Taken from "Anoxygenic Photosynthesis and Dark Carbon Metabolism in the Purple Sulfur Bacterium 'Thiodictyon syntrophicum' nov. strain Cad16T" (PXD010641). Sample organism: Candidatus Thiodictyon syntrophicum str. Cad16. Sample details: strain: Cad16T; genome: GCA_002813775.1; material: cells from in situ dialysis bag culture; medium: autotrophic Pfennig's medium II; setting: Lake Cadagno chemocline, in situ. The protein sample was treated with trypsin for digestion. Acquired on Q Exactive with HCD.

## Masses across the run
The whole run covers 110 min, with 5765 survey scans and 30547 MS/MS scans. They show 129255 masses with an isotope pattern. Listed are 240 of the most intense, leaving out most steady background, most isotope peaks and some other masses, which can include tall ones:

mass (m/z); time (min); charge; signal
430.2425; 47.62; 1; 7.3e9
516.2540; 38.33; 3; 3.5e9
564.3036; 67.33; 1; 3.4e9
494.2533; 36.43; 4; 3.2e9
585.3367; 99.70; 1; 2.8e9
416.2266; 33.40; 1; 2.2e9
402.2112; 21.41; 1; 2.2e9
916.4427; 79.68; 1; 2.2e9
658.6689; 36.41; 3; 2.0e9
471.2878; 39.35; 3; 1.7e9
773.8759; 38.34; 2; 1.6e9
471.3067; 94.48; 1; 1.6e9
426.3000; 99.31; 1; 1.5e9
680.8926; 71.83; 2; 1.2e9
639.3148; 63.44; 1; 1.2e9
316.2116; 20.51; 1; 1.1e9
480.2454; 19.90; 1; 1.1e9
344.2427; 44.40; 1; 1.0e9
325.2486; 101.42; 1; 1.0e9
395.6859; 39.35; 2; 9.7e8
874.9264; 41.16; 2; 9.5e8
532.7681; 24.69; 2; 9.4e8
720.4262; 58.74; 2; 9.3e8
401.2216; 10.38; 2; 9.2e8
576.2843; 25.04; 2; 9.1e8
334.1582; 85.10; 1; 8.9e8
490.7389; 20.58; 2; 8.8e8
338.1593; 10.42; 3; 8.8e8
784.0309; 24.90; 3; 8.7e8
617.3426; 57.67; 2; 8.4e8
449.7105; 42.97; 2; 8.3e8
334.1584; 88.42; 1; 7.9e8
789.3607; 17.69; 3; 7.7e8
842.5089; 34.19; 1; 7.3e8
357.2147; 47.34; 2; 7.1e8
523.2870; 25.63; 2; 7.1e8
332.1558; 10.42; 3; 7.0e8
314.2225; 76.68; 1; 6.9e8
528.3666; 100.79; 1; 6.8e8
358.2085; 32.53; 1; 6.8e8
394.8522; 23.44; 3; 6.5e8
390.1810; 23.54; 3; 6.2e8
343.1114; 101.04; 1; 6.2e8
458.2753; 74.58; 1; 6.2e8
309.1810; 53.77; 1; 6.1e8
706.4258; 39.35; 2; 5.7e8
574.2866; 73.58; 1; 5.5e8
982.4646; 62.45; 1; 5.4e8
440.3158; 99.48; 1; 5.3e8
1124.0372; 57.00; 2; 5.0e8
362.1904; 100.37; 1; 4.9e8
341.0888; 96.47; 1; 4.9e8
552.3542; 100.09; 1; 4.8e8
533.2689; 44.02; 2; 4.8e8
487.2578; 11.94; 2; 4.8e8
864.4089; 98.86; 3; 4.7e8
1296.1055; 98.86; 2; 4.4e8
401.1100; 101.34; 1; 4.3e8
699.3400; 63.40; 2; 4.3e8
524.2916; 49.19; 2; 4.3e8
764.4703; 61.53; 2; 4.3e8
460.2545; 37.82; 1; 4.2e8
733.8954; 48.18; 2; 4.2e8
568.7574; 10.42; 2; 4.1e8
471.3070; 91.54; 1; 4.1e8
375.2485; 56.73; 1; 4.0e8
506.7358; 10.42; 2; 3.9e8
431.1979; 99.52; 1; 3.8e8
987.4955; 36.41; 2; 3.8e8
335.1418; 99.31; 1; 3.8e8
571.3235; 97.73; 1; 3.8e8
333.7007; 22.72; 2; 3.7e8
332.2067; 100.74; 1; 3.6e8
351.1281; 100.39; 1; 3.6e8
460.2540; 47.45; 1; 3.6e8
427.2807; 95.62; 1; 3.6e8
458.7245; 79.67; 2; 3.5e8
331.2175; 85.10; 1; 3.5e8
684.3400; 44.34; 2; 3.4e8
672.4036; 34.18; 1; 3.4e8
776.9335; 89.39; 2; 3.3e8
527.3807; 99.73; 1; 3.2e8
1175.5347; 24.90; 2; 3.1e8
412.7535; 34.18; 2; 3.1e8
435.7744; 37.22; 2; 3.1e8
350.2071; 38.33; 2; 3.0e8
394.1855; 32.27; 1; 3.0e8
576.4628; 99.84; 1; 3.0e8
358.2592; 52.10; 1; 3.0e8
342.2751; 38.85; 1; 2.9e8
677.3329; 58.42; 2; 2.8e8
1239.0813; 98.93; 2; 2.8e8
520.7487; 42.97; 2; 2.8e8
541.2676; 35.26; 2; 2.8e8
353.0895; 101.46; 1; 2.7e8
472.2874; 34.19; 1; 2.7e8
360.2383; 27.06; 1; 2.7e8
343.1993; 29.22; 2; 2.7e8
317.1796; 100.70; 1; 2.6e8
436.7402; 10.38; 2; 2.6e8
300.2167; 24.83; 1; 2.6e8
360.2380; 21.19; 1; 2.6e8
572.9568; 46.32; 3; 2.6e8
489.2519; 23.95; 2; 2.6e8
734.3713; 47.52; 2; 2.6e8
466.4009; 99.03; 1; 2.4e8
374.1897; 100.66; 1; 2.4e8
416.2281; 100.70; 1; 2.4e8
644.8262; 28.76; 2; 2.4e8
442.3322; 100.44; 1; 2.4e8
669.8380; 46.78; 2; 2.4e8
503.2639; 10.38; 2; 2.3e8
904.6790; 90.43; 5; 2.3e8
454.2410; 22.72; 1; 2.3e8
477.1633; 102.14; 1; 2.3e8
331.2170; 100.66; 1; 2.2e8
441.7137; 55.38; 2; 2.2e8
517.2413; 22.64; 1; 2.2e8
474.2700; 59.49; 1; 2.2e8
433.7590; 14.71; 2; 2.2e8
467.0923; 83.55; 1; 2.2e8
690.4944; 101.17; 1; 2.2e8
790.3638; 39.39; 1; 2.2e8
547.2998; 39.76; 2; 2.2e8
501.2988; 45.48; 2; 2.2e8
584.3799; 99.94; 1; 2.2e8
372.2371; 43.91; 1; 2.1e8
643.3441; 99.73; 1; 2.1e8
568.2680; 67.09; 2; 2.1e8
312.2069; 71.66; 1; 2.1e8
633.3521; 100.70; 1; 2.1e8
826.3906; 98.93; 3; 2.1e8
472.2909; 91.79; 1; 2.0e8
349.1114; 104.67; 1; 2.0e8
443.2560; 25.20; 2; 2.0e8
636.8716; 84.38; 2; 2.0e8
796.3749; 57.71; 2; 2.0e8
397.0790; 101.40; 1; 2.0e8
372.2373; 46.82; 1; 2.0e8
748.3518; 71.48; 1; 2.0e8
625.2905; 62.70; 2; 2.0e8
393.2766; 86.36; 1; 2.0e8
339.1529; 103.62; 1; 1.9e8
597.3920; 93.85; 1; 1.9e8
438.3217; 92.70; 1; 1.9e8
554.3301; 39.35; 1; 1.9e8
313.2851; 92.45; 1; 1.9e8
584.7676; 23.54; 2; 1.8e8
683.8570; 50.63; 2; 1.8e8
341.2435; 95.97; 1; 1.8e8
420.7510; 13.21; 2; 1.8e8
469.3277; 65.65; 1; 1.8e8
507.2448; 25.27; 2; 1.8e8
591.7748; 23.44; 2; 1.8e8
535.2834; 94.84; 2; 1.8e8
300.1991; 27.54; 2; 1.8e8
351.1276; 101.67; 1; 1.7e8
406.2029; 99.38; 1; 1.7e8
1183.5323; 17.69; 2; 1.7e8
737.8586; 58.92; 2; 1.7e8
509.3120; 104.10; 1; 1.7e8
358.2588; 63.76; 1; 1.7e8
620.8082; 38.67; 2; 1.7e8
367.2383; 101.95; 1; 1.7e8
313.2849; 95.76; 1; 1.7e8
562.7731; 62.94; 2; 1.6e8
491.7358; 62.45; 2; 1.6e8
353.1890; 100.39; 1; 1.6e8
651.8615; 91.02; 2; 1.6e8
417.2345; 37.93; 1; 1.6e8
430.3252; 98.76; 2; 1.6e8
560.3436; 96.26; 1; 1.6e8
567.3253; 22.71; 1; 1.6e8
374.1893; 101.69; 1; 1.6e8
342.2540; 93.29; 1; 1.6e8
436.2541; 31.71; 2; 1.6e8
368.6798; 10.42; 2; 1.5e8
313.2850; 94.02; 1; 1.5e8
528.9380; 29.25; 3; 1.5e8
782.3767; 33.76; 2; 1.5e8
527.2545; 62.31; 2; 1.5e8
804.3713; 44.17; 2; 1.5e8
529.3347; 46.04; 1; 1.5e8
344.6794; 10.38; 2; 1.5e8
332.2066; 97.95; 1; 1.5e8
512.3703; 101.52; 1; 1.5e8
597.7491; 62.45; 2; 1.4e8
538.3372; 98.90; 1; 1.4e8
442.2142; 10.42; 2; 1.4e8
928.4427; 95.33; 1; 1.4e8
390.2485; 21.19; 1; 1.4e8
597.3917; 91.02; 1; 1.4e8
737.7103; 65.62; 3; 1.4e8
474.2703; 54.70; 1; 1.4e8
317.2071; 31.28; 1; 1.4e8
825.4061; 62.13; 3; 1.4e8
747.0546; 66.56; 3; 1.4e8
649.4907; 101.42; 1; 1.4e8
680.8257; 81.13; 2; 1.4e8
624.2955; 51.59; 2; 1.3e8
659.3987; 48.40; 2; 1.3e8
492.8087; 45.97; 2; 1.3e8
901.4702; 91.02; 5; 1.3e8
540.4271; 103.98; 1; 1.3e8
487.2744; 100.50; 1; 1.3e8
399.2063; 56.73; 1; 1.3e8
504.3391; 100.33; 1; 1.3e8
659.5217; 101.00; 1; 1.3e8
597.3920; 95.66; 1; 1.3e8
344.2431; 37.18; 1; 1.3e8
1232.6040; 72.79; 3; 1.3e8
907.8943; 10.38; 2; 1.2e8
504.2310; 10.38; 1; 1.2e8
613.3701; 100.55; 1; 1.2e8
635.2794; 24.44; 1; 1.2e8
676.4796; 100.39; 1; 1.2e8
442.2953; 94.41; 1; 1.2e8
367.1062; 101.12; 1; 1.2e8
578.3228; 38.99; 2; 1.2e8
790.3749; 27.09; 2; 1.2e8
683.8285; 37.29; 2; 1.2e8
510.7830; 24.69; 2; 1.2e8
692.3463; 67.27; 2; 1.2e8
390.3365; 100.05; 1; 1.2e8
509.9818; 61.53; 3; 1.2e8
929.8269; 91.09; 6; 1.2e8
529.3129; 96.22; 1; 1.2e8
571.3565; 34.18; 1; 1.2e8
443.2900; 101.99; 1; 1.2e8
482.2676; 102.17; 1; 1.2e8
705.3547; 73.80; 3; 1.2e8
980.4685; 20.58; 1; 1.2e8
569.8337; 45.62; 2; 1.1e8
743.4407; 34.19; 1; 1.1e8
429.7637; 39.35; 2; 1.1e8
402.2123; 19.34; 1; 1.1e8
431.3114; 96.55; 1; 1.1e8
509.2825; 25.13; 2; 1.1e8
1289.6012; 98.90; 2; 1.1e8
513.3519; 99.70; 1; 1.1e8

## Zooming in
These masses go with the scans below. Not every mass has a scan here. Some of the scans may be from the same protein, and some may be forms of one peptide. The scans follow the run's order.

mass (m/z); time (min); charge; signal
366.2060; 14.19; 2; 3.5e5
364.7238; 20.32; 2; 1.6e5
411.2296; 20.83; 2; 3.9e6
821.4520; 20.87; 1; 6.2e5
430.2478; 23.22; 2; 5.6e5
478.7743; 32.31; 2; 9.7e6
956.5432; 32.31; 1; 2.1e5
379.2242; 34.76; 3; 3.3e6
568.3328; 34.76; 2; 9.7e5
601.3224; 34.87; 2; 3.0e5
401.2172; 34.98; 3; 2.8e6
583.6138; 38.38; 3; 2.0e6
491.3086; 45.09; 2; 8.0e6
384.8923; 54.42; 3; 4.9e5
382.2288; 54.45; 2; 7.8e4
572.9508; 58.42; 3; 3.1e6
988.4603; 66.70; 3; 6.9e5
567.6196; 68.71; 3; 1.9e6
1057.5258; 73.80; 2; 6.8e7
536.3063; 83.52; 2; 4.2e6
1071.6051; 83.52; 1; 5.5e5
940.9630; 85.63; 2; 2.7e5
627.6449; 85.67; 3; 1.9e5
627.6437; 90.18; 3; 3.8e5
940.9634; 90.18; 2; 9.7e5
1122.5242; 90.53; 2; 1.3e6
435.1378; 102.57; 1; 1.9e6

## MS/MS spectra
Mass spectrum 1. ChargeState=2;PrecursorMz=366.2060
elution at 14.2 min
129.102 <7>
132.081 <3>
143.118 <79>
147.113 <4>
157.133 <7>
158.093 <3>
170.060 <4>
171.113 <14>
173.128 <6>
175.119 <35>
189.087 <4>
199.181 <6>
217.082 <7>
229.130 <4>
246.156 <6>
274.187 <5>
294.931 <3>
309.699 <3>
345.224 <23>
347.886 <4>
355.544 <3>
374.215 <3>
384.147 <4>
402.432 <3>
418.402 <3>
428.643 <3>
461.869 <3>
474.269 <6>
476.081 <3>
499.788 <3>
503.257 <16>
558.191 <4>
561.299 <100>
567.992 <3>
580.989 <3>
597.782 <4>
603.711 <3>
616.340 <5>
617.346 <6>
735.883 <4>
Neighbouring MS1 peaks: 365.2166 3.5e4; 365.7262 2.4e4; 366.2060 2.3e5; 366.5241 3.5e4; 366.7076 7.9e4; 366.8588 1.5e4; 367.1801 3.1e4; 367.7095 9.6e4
Peak identities:
y5: 561.299
a2: 143.118
y1: 175.119
y3: 345.224
b2: 171.113
int. SE: 217.082
y4: 474.269
y2: 246.156
y2-NH3: 229.130
int. SE-CO: 189.087
y1-NH3: 158.093
Peptide candidates:
- GISEVAR | 99%

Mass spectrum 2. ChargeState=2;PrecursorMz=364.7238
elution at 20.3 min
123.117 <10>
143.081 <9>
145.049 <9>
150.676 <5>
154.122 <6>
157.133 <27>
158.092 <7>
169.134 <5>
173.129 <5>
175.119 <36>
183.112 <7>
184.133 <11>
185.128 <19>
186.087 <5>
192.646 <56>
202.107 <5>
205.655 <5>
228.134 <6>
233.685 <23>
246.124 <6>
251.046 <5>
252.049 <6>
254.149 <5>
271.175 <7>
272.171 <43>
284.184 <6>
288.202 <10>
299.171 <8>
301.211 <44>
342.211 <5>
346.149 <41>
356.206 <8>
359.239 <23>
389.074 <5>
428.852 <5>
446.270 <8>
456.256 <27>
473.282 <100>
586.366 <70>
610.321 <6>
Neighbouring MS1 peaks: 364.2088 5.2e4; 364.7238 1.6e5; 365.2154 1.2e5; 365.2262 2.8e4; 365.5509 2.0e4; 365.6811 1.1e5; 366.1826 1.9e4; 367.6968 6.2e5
Peak identities:
y4: 473.282
y5: 586.366
y1: 175.119
int. AL-CO: 157.133
y4-NH3: 456.256
y3: 359.239
int. AL: 185.128
y2: 288.202
b2: 143.081
int. ALN: 299.171
precursor-NH3++: 356.206
y2-NH3: 271.175
y1-NH3: 158.092
int. LN: 228.134
int. NA: 186.087
y3-NH3: 342.211
Peptide candidates:
- AALNAIR | 99%

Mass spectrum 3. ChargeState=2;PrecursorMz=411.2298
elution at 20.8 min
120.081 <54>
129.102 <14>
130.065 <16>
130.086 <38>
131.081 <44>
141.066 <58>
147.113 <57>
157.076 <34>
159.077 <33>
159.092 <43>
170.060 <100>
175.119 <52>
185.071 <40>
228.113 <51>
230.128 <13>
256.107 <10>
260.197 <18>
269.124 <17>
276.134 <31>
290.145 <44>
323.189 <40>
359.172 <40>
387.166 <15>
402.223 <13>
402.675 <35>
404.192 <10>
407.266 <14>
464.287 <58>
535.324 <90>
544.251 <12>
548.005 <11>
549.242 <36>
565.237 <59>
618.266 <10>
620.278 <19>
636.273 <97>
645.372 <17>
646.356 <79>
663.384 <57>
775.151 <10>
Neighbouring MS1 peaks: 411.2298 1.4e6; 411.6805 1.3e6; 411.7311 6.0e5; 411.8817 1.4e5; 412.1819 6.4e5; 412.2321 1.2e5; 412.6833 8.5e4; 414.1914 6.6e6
Peak identities:
y5: 535.324
y6-NH3: 646.356
b2-H2O: 141.066
y4: 464.287
y6: 663.384
y1: 147.113
immonium F: 120.081
a2: 131.081
y1-NH3: 130.086
b2: 159.077
int. AGF: 276.134
y2: 260.197
b3-H2O: 269.124
y1-H2O: 129.102
y3: 407.266
precursor-H2O++: 402.223
b6-H2O: 544.251
int. QAGF: 404.192
Peptide candidates:
- GTQAGFIK | 99%

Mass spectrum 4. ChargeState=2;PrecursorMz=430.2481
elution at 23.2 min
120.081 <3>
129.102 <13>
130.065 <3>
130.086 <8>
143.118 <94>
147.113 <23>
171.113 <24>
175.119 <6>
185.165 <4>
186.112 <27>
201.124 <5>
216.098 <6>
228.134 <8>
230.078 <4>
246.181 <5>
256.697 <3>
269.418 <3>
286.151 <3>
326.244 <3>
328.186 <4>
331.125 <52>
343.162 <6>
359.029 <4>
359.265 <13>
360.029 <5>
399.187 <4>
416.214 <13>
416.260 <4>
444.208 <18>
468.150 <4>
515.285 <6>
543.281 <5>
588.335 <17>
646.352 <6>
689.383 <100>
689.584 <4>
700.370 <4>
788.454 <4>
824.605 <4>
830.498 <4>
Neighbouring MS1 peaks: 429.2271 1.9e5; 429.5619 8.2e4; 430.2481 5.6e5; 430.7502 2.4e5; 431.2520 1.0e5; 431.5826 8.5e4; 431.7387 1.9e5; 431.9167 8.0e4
Peak identities:
y6: 689.383
a2: 143.118
int. TND: 331.125
b2: 171.113
y1: 147.113
int. TNDL: 444.208
y5: 588.335
y1-H2O: 129.102
y3: 359.265
y1-NH3: 130.086
int. NDL: 343.162
int. TN: 216.098
int. VT: 201.124
y2: 246.181
y7: 788.454
int. ND: 230.078
int. DLV: 328.186
Peptide candidates:
- AVTNDLVK | 99%

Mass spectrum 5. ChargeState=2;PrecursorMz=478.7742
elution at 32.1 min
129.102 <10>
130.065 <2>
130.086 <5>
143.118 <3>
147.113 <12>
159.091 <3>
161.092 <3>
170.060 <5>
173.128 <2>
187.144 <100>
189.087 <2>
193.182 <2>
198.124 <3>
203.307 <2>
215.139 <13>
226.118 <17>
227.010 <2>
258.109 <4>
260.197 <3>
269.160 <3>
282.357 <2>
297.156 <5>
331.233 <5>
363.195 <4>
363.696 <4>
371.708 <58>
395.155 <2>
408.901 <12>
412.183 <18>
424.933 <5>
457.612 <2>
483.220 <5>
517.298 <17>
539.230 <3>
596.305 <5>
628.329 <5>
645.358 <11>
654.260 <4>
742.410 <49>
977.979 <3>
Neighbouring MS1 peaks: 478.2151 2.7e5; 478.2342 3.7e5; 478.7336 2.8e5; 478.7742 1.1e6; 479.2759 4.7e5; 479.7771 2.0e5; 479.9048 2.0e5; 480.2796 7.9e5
Peak identities:
a2: 187.144
y7++: 371.708
y7: 742.410
int. PQAD: 412.183
int. PQ: 226.118
y5: 517.298
b2: 215.139
y1: 147.113
y6: 645.358
y1-H2O: 129.102
y3: 331.233
y1-NH3: 130.086
int. PQADA: 483.220
int. PQADAL: 596.305
y6-NH3: 628.329
int. PQA: 297.156
y7-NH3++: 363.195
int. ADA: 258.109
int. PQ-CO: 198.124
y2: 260.197
Peptide candidates:
- TLPQADALK | 99%

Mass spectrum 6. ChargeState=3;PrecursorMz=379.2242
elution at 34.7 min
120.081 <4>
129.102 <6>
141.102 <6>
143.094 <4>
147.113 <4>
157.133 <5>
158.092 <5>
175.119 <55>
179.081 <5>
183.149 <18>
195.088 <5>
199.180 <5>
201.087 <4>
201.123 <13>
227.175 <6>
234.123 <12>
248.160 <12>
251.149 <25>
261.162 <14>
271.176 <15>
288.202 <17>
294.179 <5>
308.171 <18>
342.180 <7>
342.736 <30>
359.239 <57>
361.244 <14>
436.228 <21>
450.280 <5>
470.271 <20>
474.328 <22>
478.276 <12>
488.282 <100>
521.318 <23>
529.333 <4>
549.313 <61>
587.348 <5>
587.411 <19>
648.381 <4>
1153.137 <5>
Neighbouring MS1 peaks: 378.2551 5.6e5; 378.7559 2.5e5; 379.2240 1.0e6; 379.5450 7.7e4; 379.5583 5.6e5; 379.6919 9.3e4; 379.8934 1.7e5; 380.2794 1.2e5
Peak identities:
y4: 488.282
b6: 549.313
y3: 359.239
y1: 175.119
b2: 251.149
a6: 521.318
y4-H2O: 470.271
b3: 308.171
y2: 288.202
y2-NH3: 271.176
b5: 478.276
int. HG: 195.088
y5: 587.348
y1-NH3: 158.092
y5++: 294.179
a5: 450.280
b7: 648.381
int. EA: 201.087
Peptide candidates:
- IHGIGAVEAIR | 99%

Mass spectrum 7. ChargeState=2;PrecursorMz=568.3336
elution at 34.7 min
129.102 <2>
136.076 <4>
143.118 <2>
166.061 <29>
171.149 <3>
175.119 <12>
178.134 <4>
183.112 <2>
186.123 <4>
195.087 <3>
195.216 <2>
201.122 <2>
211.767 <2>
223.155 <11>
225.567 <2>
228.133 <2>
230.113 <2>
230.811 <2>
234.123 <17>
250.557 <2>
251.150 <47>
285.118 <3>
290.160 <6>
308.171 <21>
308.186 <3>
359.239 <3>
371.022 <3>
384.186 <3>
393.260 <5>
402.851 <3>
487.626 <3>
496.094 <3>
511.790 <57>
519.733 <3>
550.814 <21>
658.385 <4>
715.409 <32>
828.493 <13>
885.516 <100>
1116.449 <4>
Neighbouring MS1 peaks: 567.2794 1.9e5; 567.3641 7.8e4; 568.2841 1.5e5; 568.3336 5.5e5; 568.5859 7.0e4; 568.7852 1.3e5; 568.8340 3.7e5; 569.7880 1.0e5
The same neutral mass as scan 6, at another charge and at about the same time. Shared peaks include scan 6's b2, b3, y1 and y3.
Peak identities:
y9: 885.516
y10++: 511.790
b2: 251.150
y7: 715.409
b3: 308.171
y8: 828.493
y1: 175.119
a2: 223.155
b3-H2O: 290.160
y6: 658.385
y3: 359.239
int. HG: 195.087
int. GIG: 228.133
Peptide candidates:
- IHGIGAVEAIR | 99%

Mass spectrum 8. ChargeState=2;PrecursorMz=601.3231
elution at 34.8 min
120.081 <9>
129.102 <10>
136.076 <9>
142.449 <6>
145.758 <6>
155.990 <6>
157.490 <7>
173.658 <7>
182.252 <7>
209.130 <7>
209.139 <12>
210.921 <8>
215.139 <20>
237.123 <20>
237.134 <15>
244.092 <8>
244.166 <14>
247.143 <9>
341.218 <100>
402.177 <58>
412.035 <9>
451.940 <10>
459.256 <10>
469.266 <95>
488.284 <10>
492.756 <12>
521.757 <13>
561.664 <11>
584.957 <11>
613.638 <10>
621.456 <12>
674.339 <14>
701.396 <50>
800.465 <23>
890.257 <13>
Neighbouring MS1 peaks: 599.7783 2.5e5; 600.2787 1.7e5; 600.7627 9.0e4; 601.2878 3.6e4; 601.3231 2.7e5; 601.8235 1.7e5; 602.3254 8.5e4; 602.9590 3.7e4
Peak identities:
y3: 341.218
y8++: 469.266
b3: 402.177
y6: 701.396
y7: 800.465
a2: 237.123
int. HV: 237.134
y2: 244.166
int. HV-CO: 209.139
y1-H2O: 129.102
immonium Y: 136.076
int. VF: 247.143
immonium F: 120.081
Peptide candidates:
- TYHVVFNPPK | 99%

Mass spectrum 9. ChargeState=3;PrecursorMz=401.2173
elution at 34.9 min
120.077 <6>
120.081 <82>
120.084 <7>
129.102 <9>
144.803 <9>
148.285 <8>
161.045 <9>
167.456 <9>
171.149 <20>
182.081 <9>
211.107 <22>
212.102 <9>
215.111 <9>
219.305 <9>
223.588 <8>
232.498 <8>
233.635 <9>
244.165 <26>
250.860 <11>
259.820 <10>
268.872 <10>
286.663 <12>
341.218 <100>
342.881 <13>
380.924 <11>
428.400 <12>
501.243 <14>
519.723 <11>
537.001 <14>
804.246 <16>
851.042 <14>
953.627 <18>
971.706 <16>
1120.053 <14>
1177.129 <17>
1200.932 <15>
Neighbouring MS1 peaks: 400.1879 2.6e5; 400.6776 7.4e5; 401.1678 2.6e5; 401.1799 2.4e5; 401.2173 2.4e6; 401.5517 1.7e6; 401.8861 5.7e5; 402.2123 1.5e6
Peak identities:
y3: 341.218
immonium F: 120.081
y2: 244.165
b4: 501.243
y1-H2O: 129.102
Peptide candidates:
- TYHVVFNPPK | 90%

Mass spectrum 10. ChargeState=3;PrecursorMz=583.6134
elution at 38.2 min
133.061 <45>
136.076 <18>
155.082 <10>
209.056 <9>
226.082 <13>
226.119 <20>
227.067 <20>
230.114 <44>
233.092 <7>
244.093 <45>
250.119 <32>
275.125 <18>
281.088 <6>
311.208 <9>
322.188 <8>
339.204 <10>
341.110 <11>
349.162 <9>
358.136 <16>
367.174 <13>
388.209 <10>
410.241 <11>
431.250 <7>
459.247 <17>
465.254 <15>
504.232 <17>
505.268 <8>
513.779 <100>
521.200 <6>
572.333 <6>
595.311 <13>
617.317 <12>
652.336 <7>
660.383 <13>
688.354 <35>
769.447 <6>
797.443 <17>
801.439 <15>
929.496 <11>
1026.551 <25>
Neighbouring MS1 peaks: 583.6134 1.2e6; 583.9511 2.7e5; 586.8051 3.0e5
Peak identities: none made
Peptide candidates: unknown

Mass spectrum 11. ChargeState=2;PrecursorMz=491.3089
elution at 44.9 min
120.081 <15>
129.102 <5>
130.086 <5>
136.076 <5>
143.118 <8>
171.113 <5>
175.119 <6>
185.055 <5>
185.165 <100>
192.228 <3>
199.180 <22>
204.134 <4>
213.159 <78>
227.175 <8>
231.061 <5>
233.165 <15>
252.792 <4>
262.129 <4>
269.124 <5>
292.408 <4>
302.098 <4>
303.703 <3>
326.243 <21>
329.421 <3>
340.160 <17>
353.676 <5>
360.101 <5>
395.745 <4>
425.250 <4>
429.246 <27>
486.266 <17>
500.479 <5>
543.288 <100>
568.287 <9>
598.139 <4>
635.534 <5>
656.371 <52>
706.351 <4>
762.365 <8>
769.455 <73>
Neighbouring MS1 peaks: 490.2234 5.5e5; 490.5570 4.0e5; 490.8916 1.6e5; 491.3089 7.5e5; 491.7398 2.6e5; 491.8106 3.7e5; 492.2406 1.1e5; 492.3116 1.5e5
Peak identities:
y7: 543.288
a2: 185.165
b2: 213.159
y9: 769.455
y8: 656.371
y5: 429.246
int. IL-CO: 199.180
b3: 326.243
y6: 486.266
int. IL: 227.175
int. LG-CO: 143.118
y1-H2O: 129.102
y1-NH3: 130.086
int. GGPG: 269.124
int. LG: 171.113
y2: 204.134
Peptide candidates:
- VILLGGPGAGK | 99%

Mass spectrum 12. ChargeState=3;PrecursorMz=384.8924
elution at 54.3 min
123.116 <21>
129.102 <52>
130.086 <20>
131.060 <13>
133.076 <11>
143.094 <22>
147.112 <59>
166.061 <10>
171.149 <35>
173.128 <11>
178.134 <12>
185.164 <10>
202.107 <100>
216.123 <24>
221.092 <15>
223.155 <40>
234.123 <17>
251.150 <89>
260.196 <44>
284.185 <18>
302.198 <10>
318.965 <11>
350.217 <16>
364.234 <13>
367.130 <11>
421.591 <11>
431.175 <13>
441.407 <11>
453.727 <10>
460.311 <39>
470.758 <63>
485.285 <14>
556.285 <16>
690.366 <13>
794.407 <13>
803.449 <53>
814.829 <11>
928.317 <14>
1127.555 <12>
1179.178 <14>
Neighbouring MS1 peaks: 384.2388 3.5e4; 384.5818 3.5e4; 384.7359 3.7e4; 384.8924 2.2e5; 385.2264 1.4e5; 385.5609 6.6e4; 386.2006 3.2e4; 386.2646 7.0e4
Peak identities:
y8++: 470.758
y1: 147.112
y7: 803.449
y1-H2O: 129.102
y2: 260.196
y4: 460.311
y1-NH3: 130.086
b3: 350.217
int. LHL: 364.234
y6: 690.366
int. LDDS: 431.175
a2: 185.164
Peptide candidates:
- VLHLDDSLLK | 99%

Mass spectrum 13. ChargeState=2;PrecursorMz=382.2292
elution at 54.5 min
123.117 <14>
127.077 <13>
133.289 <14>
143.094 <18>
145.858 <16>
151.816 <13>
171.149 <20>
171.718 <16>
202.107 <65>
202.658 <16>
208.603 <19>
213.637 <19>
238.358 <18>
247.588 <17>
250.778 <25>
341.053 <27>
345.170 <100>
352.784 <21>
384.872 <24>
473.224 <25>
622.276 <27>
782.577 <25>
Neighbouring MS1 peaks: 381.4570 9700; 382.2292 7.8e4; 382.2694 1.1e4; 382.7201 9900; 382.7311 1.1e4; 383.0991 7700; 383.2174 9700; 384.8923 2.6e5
Peak identities: none made
Peptide candidates: unknown

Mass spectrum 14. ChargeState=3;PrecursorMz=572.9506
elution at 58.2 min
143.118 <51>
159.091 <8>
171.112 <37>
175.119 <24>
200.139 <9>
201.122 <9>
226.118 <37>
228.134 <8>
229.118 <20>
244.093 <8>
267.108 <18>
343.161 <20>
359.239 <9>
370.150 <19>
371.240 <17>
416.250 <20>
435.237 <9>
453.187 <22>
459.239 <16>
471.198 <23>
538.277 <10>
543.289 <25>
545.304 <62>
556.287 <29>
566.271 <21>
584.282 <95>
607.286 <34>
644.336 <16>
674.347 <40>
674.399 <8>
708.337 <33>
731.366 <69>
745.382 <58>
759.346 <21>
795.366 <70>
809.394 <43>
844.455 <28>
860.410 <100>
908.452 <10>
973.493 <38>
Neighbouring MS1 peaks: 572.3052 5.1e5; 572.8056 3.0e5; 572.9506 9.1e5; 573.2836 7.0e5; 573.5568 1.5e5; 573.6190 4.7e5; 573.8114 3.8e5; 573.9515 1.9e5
Peak identities:
b5: 584.282
y7: 795.366
y7-CH4SO: 731.366
b7: 809.394
y5: 607.286
y6: 708.337
a5: 556.287
y8-CH4SO: 844.455
y5-CH4SO: 543.289
y1: 175.119
b4: 471.198
b4-H2O: 453.187
b5-H2O: 566.271
b2: 267.108
y3-CH4SO: 371.240
y6-CH4SO: 644.336
y8: 908.452
y3: 435.237
Peptide candidates:
- EHFGIPQISTGDM[+15.9949]LR | 99%

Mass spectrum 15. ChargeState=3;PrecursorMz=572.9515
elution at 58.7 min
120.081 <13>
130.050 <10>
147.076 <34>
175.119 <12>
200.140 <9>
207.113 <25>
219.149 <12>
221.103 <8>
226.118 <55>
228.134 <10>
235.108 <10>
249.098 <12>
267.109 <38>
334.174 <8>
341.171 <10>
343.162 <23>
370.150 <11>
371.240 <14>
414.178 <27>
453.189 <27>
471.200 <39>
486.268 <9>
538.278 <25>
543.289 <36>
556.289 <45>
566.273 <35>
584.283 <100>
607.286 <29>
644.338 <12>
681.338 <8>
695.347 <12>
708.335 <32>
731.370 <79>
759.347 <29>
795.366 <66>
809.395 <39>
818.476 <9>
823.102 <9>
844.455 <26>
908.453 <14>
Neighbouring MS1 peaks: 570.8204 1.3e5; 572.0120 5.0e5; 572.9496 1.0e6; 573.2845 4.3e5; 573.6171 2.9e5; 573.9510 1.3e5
Same precursor as scan 14. Recurring here: scan 14's b4, b5, b7, y1, y5, y6, y7 and y8.
Peak identities:
b5: 584.283
y7-CH4SO: 731.370
y7: 795.366
int. PQ: 226.118
a5: 556.289
b4: 471.200
b7: 809.395
b2: 267.109
y5-CH4SO: 543.289
b5-H2O: 566.273
y6: 708.335
y5: 607.286
b3: 414.178
b4-H2O: 453.189
y8-CH4SO: 844.455
y8: 908.453
y3-CH4SO: 371.240
immonium F: 120.081
b2-H2O: 249.098
y1: 175.119
y6-CH4SO: 644.338
b6++: 341.171
y4-CH4SO: 486.268
b6: 681.338
Peptide candidates:
- EHFGIPQISTGDM[+15.9949]LR | 99%

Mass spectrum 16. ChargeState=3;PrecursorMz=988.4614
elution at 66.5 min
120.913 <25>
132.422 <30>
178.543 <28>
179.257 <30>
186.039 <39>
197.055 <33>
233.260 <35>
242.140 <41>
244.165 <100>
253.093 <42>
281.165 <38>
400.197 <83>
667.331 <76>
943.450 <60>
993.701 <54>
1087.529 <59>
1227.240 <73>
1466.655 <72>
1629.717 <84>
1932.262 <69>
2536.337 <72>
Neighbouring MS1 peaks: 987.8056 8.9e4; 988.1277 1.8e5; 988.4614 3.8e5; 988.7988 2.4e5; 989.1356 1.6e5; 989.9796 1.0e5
Peak identities:
y2: 244.165
y15: 1629.717
b3: 400.197
b11++: 667.331
y14: 1466.655
y10: 943.450
int. HD: 253.093
Peptide candidates:
- VYHDQTEPLIHYYSSWAEQGGEGAPK as its M+1 isotope | 60%

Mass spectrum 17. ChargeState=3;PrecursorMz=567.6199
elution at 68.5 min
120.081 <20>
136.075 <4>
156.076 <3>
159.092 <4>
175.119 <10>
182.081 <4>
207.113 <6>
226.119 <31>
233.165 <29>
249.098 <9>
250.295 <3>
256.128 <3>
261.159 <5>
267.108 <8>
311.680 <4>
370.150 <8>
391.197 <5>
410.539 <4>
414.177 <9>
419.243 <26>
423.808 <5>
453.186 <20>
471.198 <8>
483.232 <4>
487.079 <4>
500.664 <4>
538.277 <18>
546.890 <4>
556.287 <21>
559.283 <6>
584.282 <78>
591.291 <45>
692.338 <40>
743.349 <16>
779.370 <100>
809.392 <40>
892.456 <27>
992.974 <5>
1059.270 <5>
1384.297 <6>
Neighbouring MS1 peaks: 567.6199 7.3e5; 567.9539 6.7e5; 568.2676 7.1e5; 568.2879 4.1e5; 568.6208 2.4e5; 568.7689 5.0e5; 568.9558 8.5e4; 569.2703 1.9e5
Against scan 14, this peptide measures about 15.99 Da lighter. The peaks in common include scan 14's b2, b4, b5, b7 and y1. Shifted by that mass: that scan's y3 to 419.243, y5 to 591.291, y6 to 692.338, y7 to 779.370, y8 to 892.456.
Peak identities:
y7: 779.370
b5: 584.282
y5: 591.291
b7: 809.392
y6: 692.338
int. PQ: 226.119
y8: 892.456
y3: 419.243
a5: 556.287
immonium F: 120.081
b4-H2O: 453.186
y1: 175.119
b2-H2O: 249.098
b3: 414.177
b4: 471.198
b2: 267.108
y10++: 559.283
Peptide candidates:
- EHFGIPQISTGDMLR | 99%

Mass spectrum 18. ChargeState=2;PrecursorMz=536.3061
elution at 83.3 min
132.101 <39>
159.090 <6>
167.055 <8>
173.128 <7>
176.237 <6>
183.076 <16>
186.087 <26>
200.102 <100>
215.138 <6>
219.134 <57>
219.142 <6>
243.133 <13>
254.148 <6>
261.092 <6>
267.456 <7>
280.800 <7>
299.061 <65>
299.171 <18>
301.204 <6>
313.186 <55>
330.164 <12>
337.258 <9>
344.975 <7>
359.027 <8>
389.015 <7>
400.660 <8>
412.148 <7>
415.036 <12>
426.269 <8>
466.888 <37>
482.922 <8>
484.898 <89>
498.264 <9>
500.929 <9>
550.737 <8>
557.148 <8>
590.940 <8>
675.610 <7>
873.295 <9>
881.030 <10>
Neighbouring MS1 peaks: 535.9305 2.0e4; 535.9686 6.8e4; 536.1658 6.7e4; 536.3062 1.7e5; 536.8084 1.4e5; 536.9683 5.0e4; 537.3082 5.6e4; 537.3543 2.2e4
Peak identities:
b2: 200.102
y2: 219.134
b3: 313.186
y1: 132.101
int. IGQ: 299.171
b2-NH3: 183.076
y3-H2O: 330.164
b4: 426.269
Peptide candidates:
- AQIIGQLESL | 99%

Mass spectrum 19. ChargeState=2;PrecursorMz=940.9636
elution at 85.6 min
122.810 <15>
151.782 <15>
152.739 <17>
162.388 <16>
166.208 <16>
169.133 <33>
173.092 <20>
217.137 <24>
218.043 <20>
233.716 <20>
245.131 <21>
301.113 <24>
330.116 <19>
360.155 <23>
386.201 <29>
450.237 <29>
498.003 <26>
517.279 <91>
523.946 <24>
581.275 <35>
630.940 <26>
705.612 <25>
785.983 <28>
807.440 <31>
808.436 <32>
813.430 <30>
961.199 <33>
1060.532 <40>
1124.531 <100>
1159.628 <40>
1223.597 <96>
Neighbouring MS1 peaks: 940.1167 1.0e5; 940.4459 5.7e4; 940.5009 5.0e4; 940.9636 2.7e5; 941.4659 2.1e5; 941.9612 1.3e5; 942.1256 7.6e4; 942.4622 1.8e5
Peak identities:
y10: 1124.531
y11: 1223.597
y5-CH4SO: 517.279
y10-CH4SO: 1060.532
y5: 581.275
y7: 807.440
y4: 450.237
a2: 217.137
int. DAGG: 301.113
b3: 360.155
b2: 245.131
Peptide candidates:
- IMDAGGLVSDDIIMGM[+15.9949]VK | 85%

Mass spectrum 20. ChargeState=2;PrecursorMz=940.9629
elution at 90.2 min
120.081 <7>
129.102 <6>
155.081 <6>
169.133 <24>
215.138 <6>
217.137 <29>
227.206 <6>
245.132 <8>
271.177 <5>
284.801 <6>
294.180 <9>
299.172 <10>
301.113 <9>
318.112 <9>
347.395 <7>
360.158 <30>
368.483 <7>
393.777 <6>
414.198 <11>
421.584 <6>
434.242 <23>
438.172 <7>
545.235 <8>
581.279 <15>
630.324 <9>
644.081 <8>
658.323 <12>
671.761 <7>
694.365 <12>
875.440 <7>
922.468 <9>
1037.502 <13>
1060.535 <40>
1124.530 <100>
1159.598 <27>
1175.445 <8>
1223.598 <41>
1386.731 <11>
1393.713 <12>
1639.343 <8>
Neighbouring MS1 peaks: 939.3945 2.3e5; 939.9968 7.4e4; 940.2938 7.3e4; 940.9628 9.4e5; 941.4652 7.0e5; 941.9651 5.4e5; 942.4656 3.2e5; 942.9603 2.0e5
The same precursor as scan 19, but 5 min later. A modification may sit on another residue here, which would move the fragments between the two sites. Recurring here: that scan's b2, b3, y5, y10 and y11.
Peak identities:
y10: 1124.530
y11: 1223.598
y10-CH4SO: 1060.535
b3: 360.158
a2: 217.137
y11-CH4SO: 1159.598
y4: 434.242
y5: 581.279
y9: 1037.502
y6: 694.365
b7: 658.323
y13: 1393.713
y14-CH4SO: 1386.731
int. AGGL: 299.172
int. DAGG: 301.113
y8: 922.468
a7: 630.324
int. MDA: 318.112
b2: 245.132
b6: 545.235
y1-H2O: 129.102
Peptide candidates:
- IMDAGGLVSDDIIM[+15.9949]GMVK | 95%

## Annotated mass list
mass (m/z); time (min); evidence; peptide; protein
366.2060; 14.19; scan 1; GISEVAR; Phosphate starvation-inducible protein PhoH (A0A2K8U5C6)
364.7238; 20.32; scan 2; AALNAIR; Fe-S cluster assembly ATPase SufC (A0A2K8U5M5)
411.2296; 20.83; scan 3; GTQAGFIK; adk
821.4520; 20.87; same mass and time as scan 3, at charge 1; GTQAGFIK; adk
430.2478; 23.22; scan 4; AVTNDLVK; Phosphate starvation-inducible protein PhoH (A0A2K8U5C6)
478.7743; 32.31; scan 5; TLPQADALK; adk
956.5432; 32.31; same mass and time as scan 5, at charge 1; TLPQADALK; adk
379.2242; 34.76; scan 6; IHGIGAVEAIR; adk
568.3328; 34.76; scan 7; IHGIGAVEAIR; adk
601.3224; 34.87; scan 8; TYHVVFNPPK; adk
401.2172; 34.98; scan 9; TYHVVFNPPK; adk
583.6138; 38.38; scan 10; no label; -
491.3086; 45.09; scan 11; VILLGGPGAGK; adk
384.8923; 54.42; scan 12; VLHLDDSLLK; Fe-S cluster assembly ATPase SufC (A0A2K8U5M5)
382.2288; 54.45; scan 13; no label; -
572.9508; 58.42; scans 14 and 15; EHFGIPQISTGDM[+15.9949]LR; adk
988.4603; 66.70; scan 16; VYHDQTEPLIHYYSSWAEQGGEGAPK as its M+1 isotope (uncertain); adk, if the peptide is right
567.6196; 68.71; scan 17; EHFGIPQISTGDMLR; adk
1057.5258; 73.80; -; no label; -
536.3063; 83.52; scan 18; AQIIGQLESL; adk
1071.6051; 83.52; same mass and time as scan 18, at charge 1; AQIIGQLESL; adk
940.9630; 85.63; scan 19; IMDAGGLVSDDIIMGM[+15.9949]VK; adk
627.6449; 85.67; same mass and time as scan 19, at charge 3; IMDAGGLVSDDIIMGM[+15.9949]VK; adk
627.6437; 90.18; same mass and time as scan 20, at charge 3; IMDAGGLVSDDIIM[+15.9949]GMVK; adk
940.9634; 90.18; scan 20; IMDAGGLVSDDIIM[+15.9949]GMVK; adk
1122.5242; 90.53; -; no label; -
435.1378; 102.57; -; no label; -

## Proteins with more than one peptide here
- Scans 1 and 4: 2 peptides of Phosphate starvation-inducible protein PhoH (THSYN_07410, A0A2K8U5C6, Candidatus Thiodictyon). These scans cover residues 50-56 and 363-370 of its 472 residues.
- Scans 2 and 12: 2 peptides of Fe-S cluster assembly ATPase SufC (THSYN_06855, A0A2K8U5M5, Candidatus Thiodictyon). These scans cover residues 101-107 and 130-139 of its 249 residues.
- Scans 3, 5, 6, 7, 8, 9, 11, 14, 15, 17, 18, 19 and 20: 8 peptides of Adenylate kinase (adk, A0A2K8UGF3, Candidatus Thiodictyon). These scans cover residues 3-36, 52-69, 89-97, 132-141 and 199-219 of its 219 residues. Scan 16 may belong here too.